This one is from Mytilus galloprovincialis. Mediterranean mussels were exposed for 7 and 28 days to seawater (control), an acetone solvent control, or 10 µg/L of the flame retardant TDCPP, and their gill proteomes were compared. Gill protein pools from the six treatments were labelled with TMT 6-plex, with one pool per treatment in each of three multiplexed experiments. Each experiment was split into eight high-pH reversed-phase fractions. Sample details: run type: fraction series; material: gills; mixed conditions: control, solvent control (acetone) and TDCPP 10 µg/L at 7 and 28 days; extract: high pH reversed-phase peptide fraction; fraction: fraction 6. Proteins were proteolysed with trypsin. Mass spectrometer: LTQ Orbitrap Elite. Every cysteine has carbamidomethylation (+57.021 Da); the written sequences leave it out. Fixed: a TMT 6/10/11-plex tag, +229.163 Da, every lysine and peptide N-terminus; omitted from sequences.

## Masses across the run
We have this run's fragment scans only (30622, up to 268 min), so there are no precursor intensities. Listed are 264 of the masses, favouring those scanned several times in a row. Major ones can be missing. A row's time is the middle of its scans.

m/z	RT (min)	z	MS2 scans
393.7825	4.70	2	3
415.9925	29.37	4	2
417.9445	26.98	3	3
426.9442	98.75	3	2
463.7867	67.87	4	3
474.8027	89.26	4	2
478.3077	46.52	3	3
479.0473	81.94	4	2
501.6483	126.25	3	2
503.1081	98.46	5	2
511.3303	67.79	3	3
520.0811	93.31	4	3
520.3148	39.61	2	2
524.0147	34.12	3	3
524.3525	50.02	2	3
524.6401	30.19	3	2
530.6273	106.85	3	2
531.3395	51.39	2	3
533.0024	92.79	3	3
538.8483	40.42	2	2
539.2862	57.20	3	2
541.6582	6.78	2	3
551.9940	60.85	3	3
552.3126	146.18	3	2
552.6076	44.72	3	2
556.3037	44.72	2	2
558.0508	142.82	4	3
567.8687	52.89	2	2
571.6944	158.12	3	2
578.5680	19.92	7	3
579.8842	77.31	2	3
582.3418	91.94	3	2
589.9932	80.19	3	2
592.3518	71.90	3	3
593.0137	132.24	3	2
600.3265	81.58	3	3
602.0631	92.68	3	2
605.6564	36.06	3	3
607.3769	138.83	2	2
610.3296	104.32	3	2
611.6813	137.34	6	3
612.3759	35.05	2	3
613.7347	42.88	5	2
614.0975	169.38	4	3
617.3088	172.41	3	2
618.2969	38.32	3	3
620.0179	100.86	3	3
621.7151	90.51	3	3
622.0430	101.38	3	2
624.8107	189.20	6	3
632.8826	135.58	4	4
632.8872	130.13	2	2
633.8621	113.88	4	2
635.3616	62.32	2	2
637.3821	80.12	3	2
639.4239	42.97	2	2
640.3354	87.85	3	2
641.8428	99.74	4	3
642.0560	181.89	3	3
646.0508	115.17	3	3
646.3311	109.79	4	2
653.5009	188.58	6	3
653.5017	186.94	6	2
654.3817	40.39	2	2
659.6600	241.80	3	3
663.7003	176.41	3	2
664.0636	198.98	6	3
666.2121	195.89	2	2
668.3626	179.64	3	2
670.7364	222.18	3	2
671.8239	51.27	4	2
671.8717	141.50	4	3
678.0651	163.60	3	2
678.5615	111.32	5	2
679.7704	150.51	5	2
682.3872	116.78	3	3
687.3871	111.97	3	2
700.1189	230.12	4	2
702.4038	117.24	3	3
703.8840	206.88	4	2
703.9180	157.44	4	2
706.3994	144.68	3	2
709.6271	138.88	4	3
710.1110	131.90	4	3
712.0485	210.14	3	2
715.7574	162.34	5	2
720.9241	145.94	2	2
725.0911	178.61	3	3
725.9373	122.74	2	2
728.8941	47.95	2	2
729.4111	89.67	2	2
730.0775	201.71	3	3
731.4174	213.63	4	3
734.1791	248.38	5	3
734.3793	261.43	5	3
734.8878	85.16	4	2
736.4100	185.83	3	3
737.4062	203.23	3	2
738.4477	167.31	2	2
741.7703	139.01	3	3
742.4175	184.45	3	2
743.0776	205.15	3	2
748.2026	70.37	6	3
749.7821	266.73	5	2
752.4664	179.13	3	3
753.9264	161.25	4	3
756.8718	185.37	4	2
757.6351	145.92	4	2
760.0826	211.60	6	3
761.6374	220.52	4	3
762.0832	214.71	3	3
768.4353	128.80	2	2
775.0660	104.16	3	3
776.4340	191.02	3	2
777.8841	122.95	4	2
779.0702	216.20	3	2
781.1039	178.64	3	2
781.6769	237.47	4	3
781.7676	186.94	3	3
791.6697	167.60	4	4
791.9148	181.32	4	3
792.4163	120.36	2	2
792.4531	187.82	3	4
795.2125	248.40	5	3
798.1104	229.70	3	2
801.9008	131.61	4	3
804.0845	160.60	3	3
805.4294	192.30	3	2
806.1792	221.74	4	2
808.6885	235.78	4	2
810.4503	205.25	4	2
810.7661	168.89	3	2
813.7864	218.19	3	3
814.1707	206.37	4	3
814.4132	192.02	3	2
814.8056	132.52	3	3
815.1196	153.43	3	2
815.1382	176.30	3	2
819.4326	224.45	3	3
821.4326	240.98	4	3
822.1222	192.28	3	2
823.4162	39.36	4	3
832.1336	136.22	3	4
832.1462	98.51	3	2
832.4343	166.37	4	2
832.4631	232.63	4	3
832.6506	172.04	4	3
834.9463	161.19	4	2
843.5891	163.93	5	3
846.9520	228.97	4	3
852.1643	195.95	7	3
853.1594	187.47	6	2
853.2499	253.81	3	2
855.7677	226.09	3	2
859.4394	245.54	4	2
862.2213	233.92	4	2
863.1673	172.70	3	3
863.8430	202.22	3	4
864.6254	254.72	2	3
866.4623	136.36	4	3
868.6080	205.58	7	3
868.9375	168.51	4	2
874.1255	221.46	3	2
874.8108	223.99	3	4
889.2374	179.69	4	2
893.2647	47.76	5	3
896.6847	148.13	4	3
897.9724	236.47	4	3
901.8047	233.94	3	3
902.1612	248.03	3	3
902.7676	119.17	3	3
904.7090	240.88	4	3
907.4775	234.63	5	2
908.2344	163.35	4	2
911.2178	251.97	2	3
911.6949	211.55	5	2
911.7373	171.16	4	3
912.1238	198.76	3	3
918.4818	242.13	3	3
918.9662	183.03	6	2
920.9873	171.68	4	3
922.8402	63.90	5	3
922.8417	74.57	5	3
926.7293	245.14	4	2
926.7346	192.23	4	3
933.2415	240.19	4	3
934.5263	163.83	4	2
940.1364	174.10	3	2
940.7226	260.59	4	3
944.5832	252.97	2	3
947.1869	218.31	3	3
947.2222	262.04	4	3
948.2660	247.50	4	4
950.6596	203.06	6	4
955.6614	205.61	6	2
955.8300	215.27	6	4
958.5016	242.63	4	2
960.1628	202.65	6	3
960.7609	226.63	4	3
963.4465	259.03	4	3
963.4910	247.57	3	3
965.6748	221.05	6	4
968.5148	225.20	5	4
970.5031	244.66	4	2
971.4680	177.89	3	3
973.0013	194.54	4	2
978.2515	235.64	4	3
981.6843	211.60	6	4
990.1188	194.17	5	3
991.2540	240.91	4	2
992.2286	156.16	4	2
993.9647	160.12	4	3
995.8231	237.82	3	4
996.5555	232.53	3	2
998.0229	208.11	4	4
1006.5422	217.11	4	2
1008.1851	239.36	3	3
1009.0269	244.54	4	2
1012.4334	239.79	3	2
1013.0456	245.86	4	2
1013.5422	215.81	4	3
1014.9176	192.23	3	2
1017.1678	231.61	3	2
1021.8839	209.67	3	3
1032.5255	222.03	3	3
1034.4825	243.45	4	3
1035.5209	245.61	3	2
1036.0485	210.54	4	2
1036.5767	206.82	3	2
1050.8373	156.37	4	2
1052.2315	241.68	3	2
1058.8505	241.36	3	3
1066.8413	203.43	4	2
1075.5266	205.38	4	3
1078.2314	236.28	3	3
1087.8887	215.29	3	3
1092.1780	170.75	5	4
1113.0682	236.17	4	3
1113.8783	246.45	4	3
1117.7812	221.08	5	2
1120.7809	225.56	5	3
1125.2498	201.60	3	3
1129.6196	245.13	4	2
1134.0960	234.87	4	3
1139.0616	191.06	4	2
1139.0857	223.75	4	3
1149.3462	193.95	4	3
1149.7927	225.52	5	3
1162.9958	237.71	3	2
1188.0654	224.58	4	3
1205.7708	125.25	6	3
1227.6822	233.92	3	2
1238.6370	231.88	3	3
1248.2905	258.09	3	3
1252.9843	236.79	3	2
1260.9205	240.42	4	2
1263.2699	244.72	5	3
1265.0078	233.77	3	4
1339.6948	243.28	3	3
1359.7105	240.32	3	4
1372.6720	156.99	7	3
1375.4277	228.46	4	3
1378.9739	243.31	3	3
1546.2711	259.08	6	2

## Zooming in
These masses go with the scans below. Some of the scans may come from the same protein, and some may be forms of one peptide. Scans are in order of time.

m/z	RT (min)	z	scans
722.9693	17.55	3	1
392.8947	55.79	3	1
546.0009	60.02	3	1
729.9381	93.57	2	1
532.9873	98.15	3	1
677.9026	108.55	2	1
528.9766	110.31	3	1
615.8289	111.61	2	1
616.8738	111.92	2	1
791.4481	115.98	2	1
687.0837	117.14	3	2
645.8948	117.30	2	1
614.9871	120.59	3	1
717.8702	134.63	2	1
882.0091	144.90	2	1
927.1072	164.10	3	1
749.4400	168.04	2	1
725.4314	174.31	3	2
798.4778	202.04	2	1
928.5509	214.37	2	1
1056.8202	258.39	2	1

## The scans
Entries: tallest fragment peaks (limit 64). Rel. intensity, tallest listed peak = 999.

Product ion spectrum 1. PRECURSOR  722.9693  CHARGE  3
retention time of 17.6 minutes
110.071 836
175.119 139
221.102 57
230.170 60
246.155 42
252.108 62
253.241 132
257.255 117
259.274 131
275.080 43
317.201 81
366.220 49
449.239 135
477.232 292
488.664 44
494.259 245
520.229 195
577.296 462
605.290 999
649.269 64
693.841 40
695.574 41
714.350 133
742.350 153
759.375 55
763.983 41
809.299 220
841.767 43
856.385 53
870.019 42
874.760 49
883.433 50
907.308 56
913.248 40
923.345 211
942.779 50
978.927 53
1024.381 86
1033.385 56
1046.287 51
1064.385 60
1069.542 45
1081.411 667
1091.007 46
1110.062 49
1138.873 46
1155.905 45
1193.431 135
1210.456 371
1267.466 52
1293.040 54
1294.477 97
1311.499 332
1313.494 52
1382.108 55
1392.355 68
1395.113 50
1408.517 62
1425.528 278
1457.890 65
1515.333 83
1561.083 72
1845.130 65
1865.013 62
Potential peptides: {"SCQHNTEGTNCENCAR": 0.99}
Fragment ions: 175.119 [y1+]; 246.155 [y2+]; 520.229 [y4+]; 649.269 [y5+]; 809.299 [y6+]; 923.345 [y7+]; 1024.381 [y8+]; 1081.411 [y9+]; 1210.456 [y10+]; 1311.499 [y11+]; 1425.528 [y12+]; 317.201 [b1+]; 477.232 [b2+]; 605.290 [b3+]; 742.350 [b4+]; 856.385 [b5+]; 252.108 [y4-NH3++]; 1064.385 [y9-NH3+]; 1193.431 [y10-NH3+]; 1294.477 [y11-NH3+]; 1408.517 [y12-NH3+]; 449.239 [a2+]; 577.296 [a3+]; 714.350 [a4+]; 275.080 [int. NC]; 110.071 [immonium H]; 230.170 [intact tag]

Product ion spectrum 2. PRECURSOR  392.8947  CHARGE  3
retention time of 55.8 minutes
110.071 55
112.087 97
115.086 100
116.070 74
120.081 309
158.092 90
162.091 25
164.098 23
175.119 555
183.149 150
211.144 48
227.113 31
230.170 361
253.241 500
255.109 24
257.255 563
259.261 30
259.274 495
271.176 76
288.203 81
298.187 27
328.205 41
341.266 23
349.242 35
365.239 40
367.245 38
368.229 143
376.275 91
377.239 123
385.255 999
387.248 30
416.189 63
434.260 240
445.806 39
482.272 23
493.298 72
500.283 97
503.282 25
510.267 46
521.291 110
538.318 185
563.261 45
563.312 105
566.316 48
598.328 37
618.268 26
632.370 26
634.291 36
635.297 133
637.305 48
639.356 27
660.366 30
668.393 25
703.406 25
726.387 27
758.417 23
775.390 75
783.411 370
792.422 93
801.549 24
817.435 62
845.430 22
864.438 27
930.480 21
Potential peptides: {"FGSRDPIR": 0.99}
Fragment ions: 175.119 [y1+]; 288.203 [y2+]; 385.255 [y3+]; 500.283 [y4+]; 377.239 [b1+]; 434.260 [b2+]; 521.291 [b3+]; 792.422 [b5+]; 158.092 [y1-NH3+]; 271.176 [y2-NH3+]; 367.245 [y3-H2O+]; 368.229 [y3-NH3+]; 482.272 [y4-H2O+]; 639.356 [y5-NH3+]; 726.387 [y6-NH3+]; 783.411 [y7-NH3+]; 503.282 [b3-H2O+]; 660.366 [b4-NH3+]; 775.390 [b5-NH3+]; 349.242 [a1+]; 493.298 [a3+]; 183.149 [int. PI-CO]; 211.144 [int. PI]; 416.189 [int. GSRD]; 112.087 [immonium R-NH3]; 120.081 [immonium F]; 230.170 [intact tag]

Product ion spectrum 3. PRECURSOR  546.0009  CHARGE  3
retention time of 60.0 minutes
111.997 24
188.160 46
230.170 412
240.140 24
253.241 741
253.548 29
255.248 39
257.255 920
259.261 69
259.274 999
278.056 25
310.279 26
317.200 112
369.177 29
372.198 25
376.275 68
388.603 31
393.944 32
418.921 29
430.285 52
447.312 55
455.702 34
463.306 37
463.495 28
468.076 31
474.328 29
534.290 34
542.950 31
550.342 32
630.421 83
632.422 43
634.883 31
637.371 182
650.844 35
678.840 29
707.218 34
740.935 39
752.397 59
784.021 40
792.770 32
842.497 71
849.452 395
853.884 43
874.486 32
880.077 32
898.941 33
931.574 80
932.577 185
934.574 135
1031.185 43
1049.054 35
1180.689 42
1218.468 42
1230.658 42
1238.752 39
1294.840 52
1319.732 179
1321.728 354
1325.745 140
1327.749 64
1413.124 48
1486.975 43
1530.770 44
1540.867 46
Potential peptides: {"SIKPDSSSK": 0.90}
Fragment ions: 376.275 [y1+]; 463.306 [y2+]; 550.342 [y3+]; 637.371 [y4+]; 752.397 [y5+]; 849.452 [y6+]; 317.200 [b1+]; 430.285 [b2+]; 230.170 [intact tag]

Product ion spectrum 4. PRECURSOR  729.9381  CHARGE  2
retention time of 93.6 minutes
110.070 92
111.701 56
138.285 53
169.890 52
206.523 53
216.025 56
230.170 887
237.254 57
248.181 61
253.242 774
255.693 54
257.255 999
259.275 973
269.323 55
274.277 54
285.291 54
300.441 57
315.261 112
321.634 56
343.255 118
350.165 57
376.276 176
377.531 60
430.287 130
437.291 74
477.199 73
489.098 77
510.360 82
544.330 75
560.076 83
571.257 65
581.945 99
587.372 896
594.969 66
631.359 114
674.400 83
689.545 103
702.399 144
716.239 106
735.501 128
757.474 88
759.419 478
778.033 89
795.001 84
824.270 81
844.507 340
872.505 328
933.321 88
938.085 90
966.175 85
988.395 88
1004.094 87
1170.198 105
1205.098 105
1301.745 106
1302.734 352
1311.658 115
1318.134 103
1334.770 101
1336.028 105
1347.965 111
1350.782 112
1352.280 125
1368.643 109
Potential peptides: {"LSNSAGLPNK": 0.99}
Fragment ions: 376.276 [y1+]; 587.372 [y3+]; 757.474 [y5+]; 343.255 [b1+]; 430.287 [b2+]; 544.330 [b3+]; 631.359 [b4+]; 702.399 [b5+]; 759.419 [b6+]; 872.505 [b7+]; 315.261 [a1+]; 674.400 [a5+]; 844.507 [a7+]; 230.170 [intact tag]

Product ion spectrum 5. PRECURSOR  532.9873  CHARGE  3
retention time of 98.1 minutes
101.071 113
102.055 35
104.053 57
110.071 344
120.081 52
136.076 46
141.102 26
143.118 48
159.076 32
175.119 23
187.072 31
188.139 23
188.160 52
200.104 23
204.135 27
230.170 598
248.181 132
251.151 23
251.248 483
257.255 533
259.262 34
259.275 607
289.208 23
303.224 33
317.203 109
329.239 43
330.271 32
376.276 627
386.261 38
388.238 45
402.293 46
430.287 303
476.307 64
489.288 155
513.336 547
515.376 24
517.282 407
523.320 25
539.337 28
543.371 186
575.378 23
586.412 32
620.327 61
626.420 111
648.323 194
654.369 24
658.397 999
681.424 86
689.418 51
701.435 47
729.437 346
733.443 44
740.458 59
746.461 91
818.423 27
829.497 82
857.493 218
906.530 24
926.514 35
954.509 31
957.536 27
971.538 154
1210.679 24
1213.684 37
Potential peptides: {"SLIDAQNLHK": 0.99}
Fragment ions: 376.276 [y1+]; 513.336 [y2+]; 626.420 [y3+]; 740.458 [y4+]; 317.203 [b1+]; 430.287 [b2+]; 543.371 [b3+]; 658.397 [b4+]; 729.437 [b5+]; 857.493 [b6+]; 971.538 [b7+]; 954.509 [b7-NH3+]; 289.208 [a1+]; 402.293 [a2+]; 515.376 [a3+]; 701.435 [a5+]; 829.497 [a6+]; 159.076 [int. DA-CO]; 187.072 [int. DA]; 200.104 [int. AQ]; 251.151 [int. LH]; 101.071 [immonium Q]; 110.071 [immonium H]; 230.170 [intact tag]

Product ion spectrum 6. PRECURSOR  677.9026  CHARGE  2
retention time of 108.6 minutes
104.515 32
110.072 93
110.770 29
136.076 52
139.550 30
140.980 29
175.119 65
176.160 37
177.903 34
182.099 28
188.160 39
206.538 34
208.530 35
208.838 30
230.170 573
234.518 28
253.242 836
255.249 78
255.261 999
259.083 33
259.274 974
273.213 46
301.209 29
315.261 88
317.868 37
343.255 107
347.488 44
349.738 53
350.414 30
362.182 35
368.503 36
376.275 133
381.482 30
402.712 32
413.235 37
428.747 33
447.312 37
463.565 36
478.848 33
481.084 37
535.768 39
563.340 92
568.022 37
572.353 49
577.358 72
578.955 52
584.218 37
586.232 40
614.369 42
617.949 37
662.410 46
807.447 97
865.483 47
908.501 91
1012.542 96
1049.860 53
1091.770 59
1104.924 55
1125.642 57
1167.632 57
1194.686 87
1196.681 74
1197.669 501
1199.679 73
Potential peptides: {"LFSTETAK": 0.90}
Fragment ions: 376.275 [y1+]; 447.312 [y2+]; 865.483 [y6+]; 1012.542 [y7+]; 343.255 [b1+]; 577.358 [b3+]; 807.447 [b5+]; 908.501 [b6+]; 315.261 [a1+]; 230.170 [intact tag]

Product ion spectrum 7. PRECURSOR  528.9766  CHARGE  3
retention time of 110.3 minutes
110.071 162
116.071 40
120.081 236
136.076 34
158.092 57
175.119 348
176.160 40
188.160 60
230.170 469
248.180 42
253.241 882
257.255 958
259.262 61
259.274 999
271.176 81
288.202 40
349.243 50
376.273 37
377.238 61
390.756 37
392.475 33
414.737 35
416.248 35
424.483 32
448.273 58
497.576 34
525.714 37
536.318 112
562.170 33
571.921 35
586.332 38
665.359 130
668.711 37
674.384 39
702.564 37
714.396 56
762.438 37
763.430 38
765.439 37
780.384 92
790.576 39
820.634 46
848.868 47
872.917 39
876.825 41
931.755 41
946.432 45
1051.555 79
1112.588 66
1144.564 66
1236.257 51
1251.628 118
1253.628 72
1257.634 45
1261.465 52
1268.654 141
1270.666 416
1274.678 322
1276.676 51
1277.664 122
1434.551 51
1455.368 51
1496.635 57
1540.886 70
Potential peptides: {"FAKDETFLR": 0.99}
Fragment ions: 175.119 [y1+]; 288.202 [y2+]; 536.318 [y4+]; 665.359 [y5+]; 780.384 [y6+]; 377.238 [b1+]; 448.273 [b2+]; 158.092 [y1-NH3+]; 271.176 [y2-NH3+]; 349.243 [a1+]; 120.081 [immonium F]; 230.170 [intact tag]

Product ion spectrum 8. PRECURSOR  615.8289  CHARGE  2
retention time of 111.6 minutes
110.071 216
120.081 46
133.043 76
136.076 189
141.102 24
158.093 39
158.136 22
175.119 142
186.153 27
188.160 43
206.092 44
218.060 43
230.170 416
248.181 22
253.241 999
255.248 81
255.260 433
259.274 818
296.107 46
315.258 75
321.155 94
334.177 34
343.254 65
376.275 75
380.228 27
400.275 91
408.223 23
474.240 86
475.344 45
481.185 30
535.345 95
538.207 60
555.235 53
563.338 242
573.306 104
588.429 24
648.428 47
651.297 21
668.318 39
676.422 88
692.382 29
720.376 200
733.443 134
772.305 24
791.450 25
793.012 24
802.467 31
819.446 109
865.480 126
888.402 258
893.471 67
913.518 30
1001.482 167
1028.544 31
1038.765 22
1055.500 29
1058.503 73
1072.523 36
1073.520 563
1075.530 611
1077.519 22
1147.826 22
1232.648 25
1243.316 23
Potential peptides: {"LGYIGCYR": 0.99}
Fragment ions: 175.119 [y1+]; 555.235 [y4+]; 668.318 [y5+]; 888.402 [y7+]; 343.254 [b1+]; 400.275 [b2+]; 563.338 [b3+]; 676.422 [b4+]; 733.443 [b5+]; 893.471 [b6+]; 158.093 [y1-NH3+]; 321.155 [y2-NH3+]; 481.185 [y3-NH3+]; 538.207 [y4-NH3+]; 651.297 [y5-NH3+]; 315.258 [a1+]; 535.345 [a3+]; 648.428 [a4+]; 865.480 [a6+]; 334.177 [int. GYI]; 133.043 [immonium C(cam)]; 136.076 [immonium Y]; 230.170 [intact tag]
Likely co-fragmented peptide: EDVFVHQTAIVK, 3+, precursor 615.36. Ions: 376.275 [y1+]; 474.240 [b2+]; 475.344 [y2+]; 573.306 [b3+]; 588.429 [y3+]; 720.376 [b4+]; 819.446 [b5+]

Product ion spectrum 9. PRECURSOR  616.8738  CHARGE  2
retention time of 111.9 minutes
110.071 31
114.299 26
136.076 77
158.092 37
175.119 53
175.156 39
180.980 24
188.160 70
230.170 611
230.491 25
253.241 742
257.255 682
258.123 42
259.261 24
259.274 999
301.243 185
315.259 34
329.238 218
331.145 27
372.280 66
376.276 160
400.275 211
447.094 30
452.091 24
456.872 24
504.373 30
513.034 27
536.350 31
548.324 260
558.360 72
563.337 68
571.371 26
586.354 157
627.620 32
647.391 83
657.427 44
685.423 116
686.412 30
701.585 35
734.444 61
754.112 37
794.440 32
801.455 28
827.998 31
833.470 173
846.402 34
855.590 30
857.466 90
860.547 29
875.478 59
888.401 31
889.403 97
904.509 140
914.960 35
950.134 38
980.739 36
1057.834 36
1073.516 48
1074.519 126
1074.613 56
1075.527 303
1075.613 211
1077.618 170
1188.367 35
Potential peptides: {"VAWVGDK": 0.98}
Fragment ions: 376.276 [y1+]; 548.324 [y3+]; 647.391 [y4+]; 833.470 [y5+]; 904.509 [y6+]; 329.238 [b1+]; 400.275 [b2+]; 586.354 [b3+]; 685.423 [b4+]; 857.466 [b6+]; 301.243 [a1+]; 372.280 [a2+]; 558.360 [a3+]; 657.427 [a4+]; 230.170 [intact tag]

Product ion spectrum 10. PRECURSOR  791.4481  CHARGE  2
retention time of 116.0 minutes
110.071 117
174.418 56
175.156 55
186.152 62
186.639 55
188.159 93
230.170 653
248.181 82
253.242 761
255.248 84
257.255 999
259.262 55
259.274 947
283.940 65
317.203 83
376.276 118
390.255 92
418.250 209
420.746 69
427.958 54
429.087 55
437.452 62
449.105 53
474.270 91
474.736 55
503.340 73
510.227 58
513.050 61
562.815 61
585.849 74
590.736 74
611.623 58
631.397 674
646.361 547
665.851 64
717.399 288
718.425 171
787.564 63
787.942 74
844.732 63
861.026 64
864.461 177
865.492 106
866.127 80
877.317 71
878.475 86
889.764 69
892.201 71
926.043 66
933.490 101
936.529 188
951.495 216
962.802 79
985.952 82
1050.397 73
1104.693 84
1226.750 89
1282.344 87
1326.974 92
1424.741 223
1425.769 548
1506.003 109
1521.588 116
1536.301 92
Potential peptides: {"STLDAFSPGTK": 0.99}
Fragment ions: 376.276 [y1+]; 631.397 [y4+]; 718.425 [y5+]; 865.492 [y6+]; 936.529 [y7+]; 317.203 [b1+]; 418.250 [b2+]; 646.361 [b4+]; 717.399 [b5+]; 864.461 [b6+]; 951.495 [b7+]; 933.490 [b7-H2O+]; 390.255 [a2+]; 503.340 [a3+]; 230.170 [intact tag]

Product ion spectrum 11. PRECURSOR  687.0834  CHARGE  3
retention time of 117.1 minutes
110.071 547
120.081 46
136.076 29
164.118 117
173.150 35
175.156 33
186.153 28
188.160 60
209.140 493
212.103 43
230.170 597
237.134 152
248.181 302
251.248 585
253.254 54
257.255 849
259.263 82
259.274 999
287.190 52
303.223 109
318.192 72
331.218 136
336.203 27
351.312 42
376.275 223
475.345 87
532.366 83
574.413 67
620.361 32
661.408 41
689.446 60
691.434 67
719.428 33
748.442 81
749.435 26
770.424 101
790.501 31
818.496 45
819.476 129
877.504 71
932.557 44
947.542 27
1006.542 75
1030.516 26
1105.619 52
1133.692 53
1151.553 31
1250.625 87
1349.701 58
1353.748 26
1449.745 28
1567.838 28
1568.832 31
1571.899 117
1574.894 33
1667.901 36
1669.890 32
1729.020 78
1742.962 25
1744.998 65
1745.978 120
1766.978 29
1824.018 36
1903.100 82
Potential peptides: {"TPNLDKLASEGVK": 0.90}
Fragment ions: 376.275 [y1+]; 475.345 [y2+]; 532.366 [y3+]; 661.408 [y4+]; 748.442 [y5+]; 819.476 [y6+]; 932.557 [y7+]; 1729.020 [y12+]; 331.218 [b1+]; 770.424 [b5+]; 303.223 [a1+]; 230.170 [intact tag]

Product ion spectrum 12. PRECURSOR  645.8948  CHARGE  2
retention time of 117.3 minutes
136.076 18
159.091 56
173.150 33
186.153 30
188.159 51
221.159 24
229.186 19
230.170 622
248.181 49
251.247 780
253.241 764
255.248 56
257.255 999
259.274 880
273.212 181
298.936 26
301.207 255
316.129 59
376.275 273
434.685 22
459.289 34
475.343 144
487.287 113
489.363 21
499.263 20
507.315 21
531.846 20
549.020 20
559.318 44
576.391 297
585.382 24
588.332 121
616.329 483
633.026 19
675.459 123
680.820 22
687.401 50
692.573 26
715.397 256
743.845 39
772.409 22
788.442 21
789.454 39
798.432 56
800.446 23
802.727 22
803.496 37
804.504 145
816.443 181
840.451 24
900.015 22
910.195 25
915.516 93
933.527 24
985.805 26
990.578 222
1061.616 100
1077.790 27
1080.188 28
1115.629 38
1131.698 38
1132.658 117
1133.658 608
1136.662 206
Potential peptides: {"AWEVTVK": 0.99}
Fragment ions: 376.275 [y1+]; 475.343 [y2+]; 576.391 [y3+]; 675.459 [y4+]; 804.504 [y5+]; 990.578 [y6+]; 301.207 [b1+]; 487.287 [b2+]; 616.329 [b3+]; 715.397 [b4+]; 816.443 [b5+]; 915.516 [b6+]; 798.432 [b5-H2O+]; 273.212 [a1+]; 459.289 [a2+]; 588.332 [a3+]; 687.401 [a4+]; 159.091 [immonium W]; 230.170 [intact tag]

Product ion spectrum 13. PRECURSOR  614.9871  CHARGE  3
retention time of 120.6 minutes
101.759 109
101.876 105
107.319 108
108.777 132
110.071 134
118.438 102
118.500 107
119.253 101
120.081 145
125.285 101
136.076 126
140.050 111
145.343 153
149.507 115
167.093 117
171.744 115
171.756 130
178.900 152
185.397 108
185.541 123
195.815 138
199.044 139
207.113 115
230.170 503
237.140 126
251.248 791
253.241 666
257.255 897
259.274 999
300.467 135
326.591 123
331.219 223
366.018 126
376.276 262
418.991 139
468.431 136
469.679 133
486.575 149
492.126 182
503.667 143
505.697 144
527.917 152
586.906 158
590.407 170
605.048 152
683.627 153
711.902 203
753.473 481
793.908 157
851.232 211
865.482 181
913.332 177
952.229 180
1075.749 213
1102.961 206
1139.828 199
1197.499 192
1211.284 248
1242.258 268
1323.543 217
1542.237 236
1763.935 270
Potential peptides: no reliable match

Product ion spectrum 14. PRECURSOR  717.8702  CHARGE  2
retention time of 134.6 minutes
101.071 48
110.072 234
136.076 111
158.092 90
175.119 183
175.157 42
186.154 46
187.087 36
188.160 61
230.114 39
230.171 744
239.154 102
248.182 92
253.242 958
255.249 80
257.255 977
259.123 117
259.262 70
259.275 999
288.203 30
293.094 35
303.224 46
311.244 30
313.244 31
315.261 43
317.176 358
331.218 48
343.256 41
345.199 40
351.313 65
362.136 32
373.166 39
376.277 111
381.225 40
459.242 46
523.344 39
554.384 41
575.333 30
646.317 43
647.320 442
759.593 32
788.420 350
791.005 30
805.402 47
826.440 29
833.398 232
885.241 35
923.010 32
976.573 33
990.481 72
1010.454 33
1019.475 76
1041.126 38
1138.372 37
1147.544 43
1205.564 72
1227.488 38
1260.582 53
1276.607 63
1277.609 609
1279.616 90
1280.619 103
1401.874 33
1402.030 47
Potential peptides: {"TNSDWWQIR": 0.99}
Fragment ions: 175.119 [y1+]; 288.203 [y2+]; 788.420 [y5+]; 990.481 [y7+]; 331.218 [b1+]; 647.320 [b4+]; 833.398 [b5+]; 1019.475 [b6+]; 1147.544 [b7+]; 158.092 [y1-NH3+]; 303.224 [a1+]; 805.402 [a5+]; 101.071 [immonium Q]; 230.171 [intact tag]

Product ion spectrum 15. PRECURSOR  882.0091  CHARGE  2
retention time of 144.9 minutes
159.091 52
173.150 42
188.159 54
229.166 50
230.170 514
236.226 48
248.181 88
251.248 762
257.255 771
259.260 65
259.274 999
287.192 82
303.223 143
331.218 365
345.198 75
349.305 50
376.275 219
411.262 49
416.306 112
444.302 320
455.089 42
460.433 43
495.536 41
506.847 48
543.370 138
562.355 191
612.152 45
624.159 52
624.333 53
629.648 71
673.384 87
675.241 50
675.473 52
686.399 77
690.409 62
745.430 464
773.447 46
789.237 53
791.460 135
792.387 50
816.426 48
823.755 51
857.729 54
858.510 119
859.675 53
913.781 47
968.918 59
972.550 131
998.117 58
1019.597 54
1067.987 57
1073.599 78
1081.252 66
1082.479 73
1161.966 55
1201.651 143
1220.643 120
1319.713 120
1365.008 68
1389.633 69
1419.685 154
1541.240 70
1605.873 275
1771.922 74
Potential peptides: {"TIVSDLNTQWK": 0.99}
Fragment ions: 376.275 [y1+]; 562.355 [y2+]; 690.409 [y3+]; 791.460 [y4+]; 1220.643 [y8+]; 1319.713 [y9+]; 331.218 [b1+]; 444.302 [b2+]; 543.370 [b3+]; 745.430 [b5+]; 858.510 [b6+]; 972.550 [b7+]; 1073.599 [b8+]; 1201.651 [b9+]; 673.384 [y3-NH3+]; 773.447 [y4-H2O+]; 303.223 [a1+]; 416.306 [a2+]; 159.091 [immonium W]; 230.170 [intact tag]

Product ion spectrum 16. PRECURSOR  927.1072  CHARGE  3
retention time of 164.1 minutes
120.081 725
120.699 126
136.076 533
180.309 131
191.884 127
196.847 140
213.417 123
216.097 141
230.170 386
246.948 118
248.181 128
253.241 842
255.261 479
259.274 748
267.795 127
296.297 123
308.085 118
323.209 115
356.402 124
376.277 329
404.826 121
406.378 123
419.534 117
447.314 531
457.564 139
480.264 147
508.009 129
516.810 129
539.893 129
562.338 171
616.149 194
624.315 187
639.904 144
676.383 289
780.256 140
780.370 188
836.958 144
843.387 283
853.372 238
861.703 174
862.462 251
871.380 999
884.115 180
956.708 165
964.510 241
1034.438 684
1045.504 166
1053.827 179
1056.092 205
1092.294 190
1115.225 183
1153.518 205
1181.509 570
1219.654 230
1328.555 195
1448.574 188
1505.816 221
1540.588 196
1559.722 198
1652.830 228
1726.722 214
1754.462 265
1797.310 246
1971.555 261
Potential peptides: {"SYGSSCYFFSQTTATWNDAK": 0.99}
Fragment ions: 376.277 [y1+]; 447.314 [y2+]; 562.338 [y3+]; 676.383 [y4+]; 862.462 [y5+]; 480.264 [b2+]; 624.315 [b4+]; 871.380 [b6+]; 1034.438 [b7+]; 1181.509 [b8+]; 853.372 [b6-H2O+]; 843.387 [a6+]; 1153.518 [a8+]; 120.081 [immonium F]; 136.076 [immonium Y]; 230.170 [intact tag]

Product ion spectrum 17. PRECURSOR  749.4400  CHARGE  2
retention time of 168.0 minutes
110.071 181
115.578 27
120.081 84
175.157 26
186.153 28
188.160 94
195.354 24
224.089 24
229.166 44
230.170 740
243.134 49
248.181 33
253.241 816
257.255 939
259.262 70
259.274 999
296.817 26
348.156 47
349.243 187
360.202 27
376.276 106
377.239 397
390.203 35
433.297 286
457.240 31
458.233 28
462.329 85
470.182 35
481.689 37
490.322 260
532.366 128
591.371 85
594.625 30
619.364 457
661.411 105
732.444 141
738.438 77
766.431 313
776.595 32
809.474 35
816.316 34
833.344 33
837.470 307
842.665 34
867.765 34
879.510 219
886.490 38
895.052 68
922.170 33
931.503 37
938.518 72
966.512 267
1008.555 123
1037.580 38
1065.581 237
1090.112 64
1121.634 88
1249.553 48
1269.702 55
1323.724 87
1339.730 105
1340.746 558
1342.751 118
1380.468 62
Potential peptides: {"FLEFAEVGK": 0.99}
Fragment ions: 376.276 [y1+]; 433.297 [y2+]; 532.366 [y3+]; 661.411 [y4+]; 732.444 [y5+]; 879.510 [y6+]; 1008.555 [y7+]; 1121.634 [y8+]; 377.239 [b1+]; 490.322 [b2+]; 619.364 [b3+]; 766.431 [b4+]; 837.470 [b5+]; 966.512 [b6+]; 1065.581 [b7+]; 349.243 [a1+]; 462.329 [a2+]; 591.371 [a3+]; 738.438 [a4+]; 809.474 [a5+]; 938.518 [a6+]; 1037.580 [a7+]; 348.156 [int. EFA]; 390.203 [int. LEF]; 120.081 [immonium F]; 230.170 [intact tag]

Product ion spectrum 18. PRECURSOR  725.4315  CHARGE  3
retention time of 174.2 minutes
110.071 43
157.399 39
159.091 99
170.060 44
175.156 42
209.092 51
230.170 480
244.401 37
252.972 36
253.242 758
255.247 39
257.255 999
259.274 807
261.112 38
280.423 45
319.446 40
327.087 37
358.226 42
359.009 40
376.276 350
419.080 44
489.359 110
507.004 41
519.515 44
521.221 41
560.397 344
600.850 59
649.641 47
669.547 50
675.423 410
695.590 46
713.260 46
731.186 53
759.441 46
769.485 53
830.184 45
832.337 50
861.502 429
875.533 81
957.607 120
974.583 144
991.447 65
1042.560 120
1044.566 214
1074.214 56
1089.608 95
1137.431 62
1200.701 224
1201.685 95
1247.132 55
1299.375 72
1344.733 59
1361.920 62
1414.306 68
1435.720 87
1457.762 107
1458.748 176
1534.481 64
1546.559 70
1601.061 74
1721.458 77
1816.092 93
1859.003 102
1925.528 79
Potential peptides: {"QKELQDIWDALK": 0.99}
Fragment ions: 376.276 [y1+]; 489.359 [y2+]; 560.397 [y3+]; 675.423 [y4+]; 861.502 [y5+]; 974.583 [y6+]; 1089.608 [y7+]; 358.226 [b1+]; 957.607 [b4+]; 1200.701 [b6+]; 600.850 [b6++]; 159.091 [immonium W]; 230.170 [intact tag]

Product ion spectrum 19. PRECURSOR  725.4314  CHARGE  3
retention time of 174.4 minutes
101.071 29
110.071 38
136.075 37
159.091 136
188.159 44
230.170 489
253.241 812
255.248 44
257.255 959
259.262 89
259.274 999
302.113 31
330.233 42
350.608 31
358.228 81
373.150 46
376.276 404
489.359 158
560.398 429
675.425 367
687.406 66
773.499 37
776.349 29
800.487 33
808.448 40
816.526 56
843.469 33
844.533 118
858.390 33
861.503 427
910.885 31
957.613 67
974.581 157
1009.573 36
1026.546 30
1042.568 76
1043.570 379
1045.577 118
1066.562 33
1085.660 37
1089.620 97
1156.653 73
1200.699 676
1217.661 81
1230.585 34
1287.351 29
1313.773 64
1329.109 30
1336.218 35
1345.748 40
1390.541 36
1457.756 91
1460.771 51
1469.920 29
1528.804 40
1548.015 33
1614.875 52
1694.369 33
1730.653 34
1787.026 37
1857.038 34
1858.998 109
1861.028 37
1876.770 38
Same precursor as scan 18 and at about the same time. Recurring here: scan 18's b6+, y1+, y2+, y3+, y4+, y5+, y6+ and y7+.
Potential peptides: {"QKELQDIWDALK": 0.99}
Fragment ions: 376.276 [y1+]; 489.359 [y2+]; 560.398 [y3+]; 675.425 [y4+]; 861.503 [y5+]; 974.581 [y6+]; 1089.620 [y7+]; 1217.661 [y8+]; 358.228 [b1+]; 844.533 [b3+]; 957.613 [b4+]; 1085.660 [b5+]; 1200.699 [b6+]; 1313.773 [b7+]; 1614.875 [b9+]; 843.469 [b10++]; 330.233 [a1+]; 816.526 [a3+]; 373.150 [int. WDA]; 101.071 [immonium Q]; 159.091 [immonium W]; 230.170 [intact tag]

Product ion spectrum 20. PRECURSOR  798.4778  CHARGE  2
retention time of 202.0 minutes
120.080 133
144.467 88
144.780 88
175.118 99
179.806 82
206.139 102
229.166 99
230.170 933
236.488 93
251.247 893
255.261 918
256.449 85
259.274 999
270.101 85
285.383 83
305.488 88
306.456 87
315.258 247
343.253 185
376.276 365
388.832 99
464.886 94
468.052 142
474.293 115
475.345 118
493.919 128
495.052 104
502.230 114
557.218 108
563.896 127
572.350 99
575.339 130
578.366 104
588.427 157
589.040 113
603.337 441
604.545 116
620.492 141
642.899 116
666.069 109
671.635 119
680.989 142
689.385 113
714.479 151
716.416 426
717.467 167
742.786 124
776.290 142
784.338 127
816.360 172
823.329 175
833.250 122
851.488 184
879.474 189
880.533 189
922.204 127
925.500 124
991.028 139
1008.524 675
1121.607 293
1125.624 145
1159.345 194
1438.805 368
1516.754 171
Potential peptides: {"LMELYELVK": 0.99}
Fragment ions: 376.276 [y1+]; 475.345 [y2+]; 588.427 [y3+]; 717.467 [y4+]; 880.533 [y5+]; 343.253 [b1+]; 474.293 [b2+]; 603.337 [b3+]; 716.416 [b4+]; 879.474 [b5+]; 1008.524 [b6+]; 1121.607 [b7+]; 315.258 [a1+]; 575.339 [a3+]; 851.488 [a5+]; 230.170 [intact tag]

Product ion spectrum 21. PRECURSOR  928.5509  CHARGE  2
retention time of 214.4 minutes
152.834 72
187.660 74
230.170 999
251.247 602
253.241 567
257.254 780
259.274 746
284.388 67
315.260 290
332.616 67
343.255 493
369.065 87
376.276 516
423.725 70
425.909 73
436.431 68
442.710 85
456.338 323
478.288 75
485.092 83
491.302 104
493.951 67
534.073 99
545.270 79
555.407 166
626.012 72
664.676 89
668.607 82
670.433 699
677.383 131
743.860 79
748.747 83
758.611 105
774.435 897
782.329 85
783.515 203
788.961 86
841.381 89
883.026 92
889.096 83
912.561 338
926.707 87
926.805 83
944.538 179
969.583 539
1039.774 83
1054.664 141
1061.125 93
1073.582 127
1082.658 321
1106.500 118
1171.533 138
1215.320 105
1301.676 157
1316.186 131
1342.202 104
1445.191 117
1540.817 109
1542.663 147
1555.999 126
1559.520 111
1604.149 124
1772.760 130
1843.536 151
Potential peptides: {"ILVDIEGLPWDK": 0.99}
Fragment ions: 376.276 [y1+]; 491.302 [y2+]; 677.383 [y3+]; 774.435 [y4+]; 944.538 [y6+]; 1073.582 [y7+]; 343.255 [b1+]; 456.338 [b2+]; 555.407 [b3+]; 670.433 [b4+]; 783.515 [b5+]; 912.561 [b6+]; 969.583 [b7+]; 1082.658 [b8+]; 315.260 [a1+]; 1054.664 [a8+]; 230.170 [intact tag]

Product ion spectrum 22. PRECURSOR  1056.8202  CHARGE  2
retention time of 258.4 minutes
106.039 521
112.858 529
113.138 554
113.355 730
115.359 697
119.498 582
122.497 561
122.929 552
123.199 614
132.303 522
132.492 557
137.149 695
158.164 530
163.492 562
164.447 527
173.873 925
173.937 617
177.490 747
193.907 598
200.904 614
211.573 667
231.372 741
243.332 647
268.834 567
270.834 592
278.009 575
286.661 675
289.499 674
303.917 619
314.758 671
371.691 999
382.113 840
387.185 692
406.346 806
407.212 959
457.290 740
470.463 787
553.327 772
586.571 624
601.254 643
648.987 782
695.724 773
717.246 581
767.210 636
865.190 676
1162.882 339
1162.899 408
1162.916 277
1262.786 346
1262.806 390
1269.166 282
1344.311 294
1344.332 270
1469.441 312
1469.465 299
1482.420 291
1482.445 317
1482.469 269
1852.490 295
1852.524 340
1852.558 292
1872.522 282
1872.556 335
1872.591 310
Potential peptides: no reliable match

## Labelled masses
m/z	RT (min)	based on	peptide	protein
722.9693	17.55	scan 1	SCQHNTEGTNCENCAR	Heparan sulfate proteoglycan 2 (Perlecan) (A0A8B6H9R0)
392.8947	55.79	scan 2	FGSRDPIR	Alpha-1,4 glucan phosphorylase (A0A8B6CW94)
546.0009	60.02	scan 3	SIKPDSSSK	Uncharacterized protein (A0A8B6BMQ0)
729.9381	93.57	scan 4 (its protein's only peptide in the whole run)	LSNSAGLPNK	Uncharacterized protein (A0A8B6BZ76) (rests on one peptide)
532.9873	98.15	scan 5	SLIDAQNLHK	Spectrin beta (A0A8B6F9T9)
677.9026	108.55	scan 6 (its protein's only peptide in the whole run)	LFSTETAK	BEACH domain-containing protein (A0A8B6EES1) (rests on one peptide)
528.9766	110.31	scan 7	FAKDETFLR	Alpha-1,4 glucan phosphorylase (A0A8B6CW94)
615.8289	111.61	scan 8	LGYIGCYR	Uncharacterized protein (A0A8B6F008)
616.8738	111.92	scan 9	VAWVGDK	Uncharacterized protein (A0A8B6BMQ0)
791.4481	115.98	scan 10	STLDAFSPGTK	Uncharacterized protein (A0A8B6BMQ0)
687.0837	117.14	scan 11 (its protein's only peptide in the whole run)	TPNLDKLASEGVK	Arylsulfatase B (A0A8B6HDV2) (rests on one peptide)
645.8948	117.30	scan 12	AWEVTVK	Alpha-1,4 glucan phosphorylase (A0A8B6CW94)
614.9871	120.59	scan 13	unknown	-
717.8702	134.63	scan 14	TNSDWWQIR	Spectrin beta (A0A8B6F9T9)
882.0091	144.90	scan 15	TIVSDLNTQWK	Spectrin beta (A0A8B6F9T9)
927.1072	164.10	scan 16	SYGSSCYFFSQTTATWNDAK	Uncharacterized protein (A0A8B6F008)
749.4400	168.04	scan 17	FLEFAEVGK	Spectrin beta (A0A8B6F9T9)
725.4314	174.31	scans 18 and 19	QKELQDIWDALK	Spectrin beta (A0A8B6F9T9)
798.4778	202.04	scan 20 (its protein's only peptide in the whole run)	LMELYELVK	Dynactin 2 (A0A8B6GFK9) (rests on one peptide)
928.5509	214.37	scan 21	ILVDIEGLPWDK	Alpha-1,4 glucan phosphorylase (A0A8B6CW94)
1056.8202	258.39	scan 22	unknown	-

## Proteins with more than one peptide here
- Scans 2, 7, 12 and 21: 4 peptides of Alpha-1,4 glucan phosphorylase (MGAL_10B047227, A0A8B6CW94). These scans cover residues 318-325, 354-372 and 526-534 of its 855 residues.
- Scans 3, 9 and 10: 3 peptides of Uncharacterized protein (MGAL_10B048713, A0A8B6BMQ0). These scans cover residues 808-818, 899-907 and 939-945 of its 1234 residues.
- Scans 5, 14, 15, 17, 18 and 19: 5 peptides of Spectrin beta (MGAL_10B018928, A0A8B6F9T9). These scans cover residues 840-848, 1139-1150, 1291-1299, 1453-1463 and 1617-1626 of its 2377 residues.
- Scans 8 and 16: 2 peptides of Uncharacterized protein (MGAL_10B087351, A0A8B6F008). These scans cover residues 148-155 and 280-299 of its 403 residues.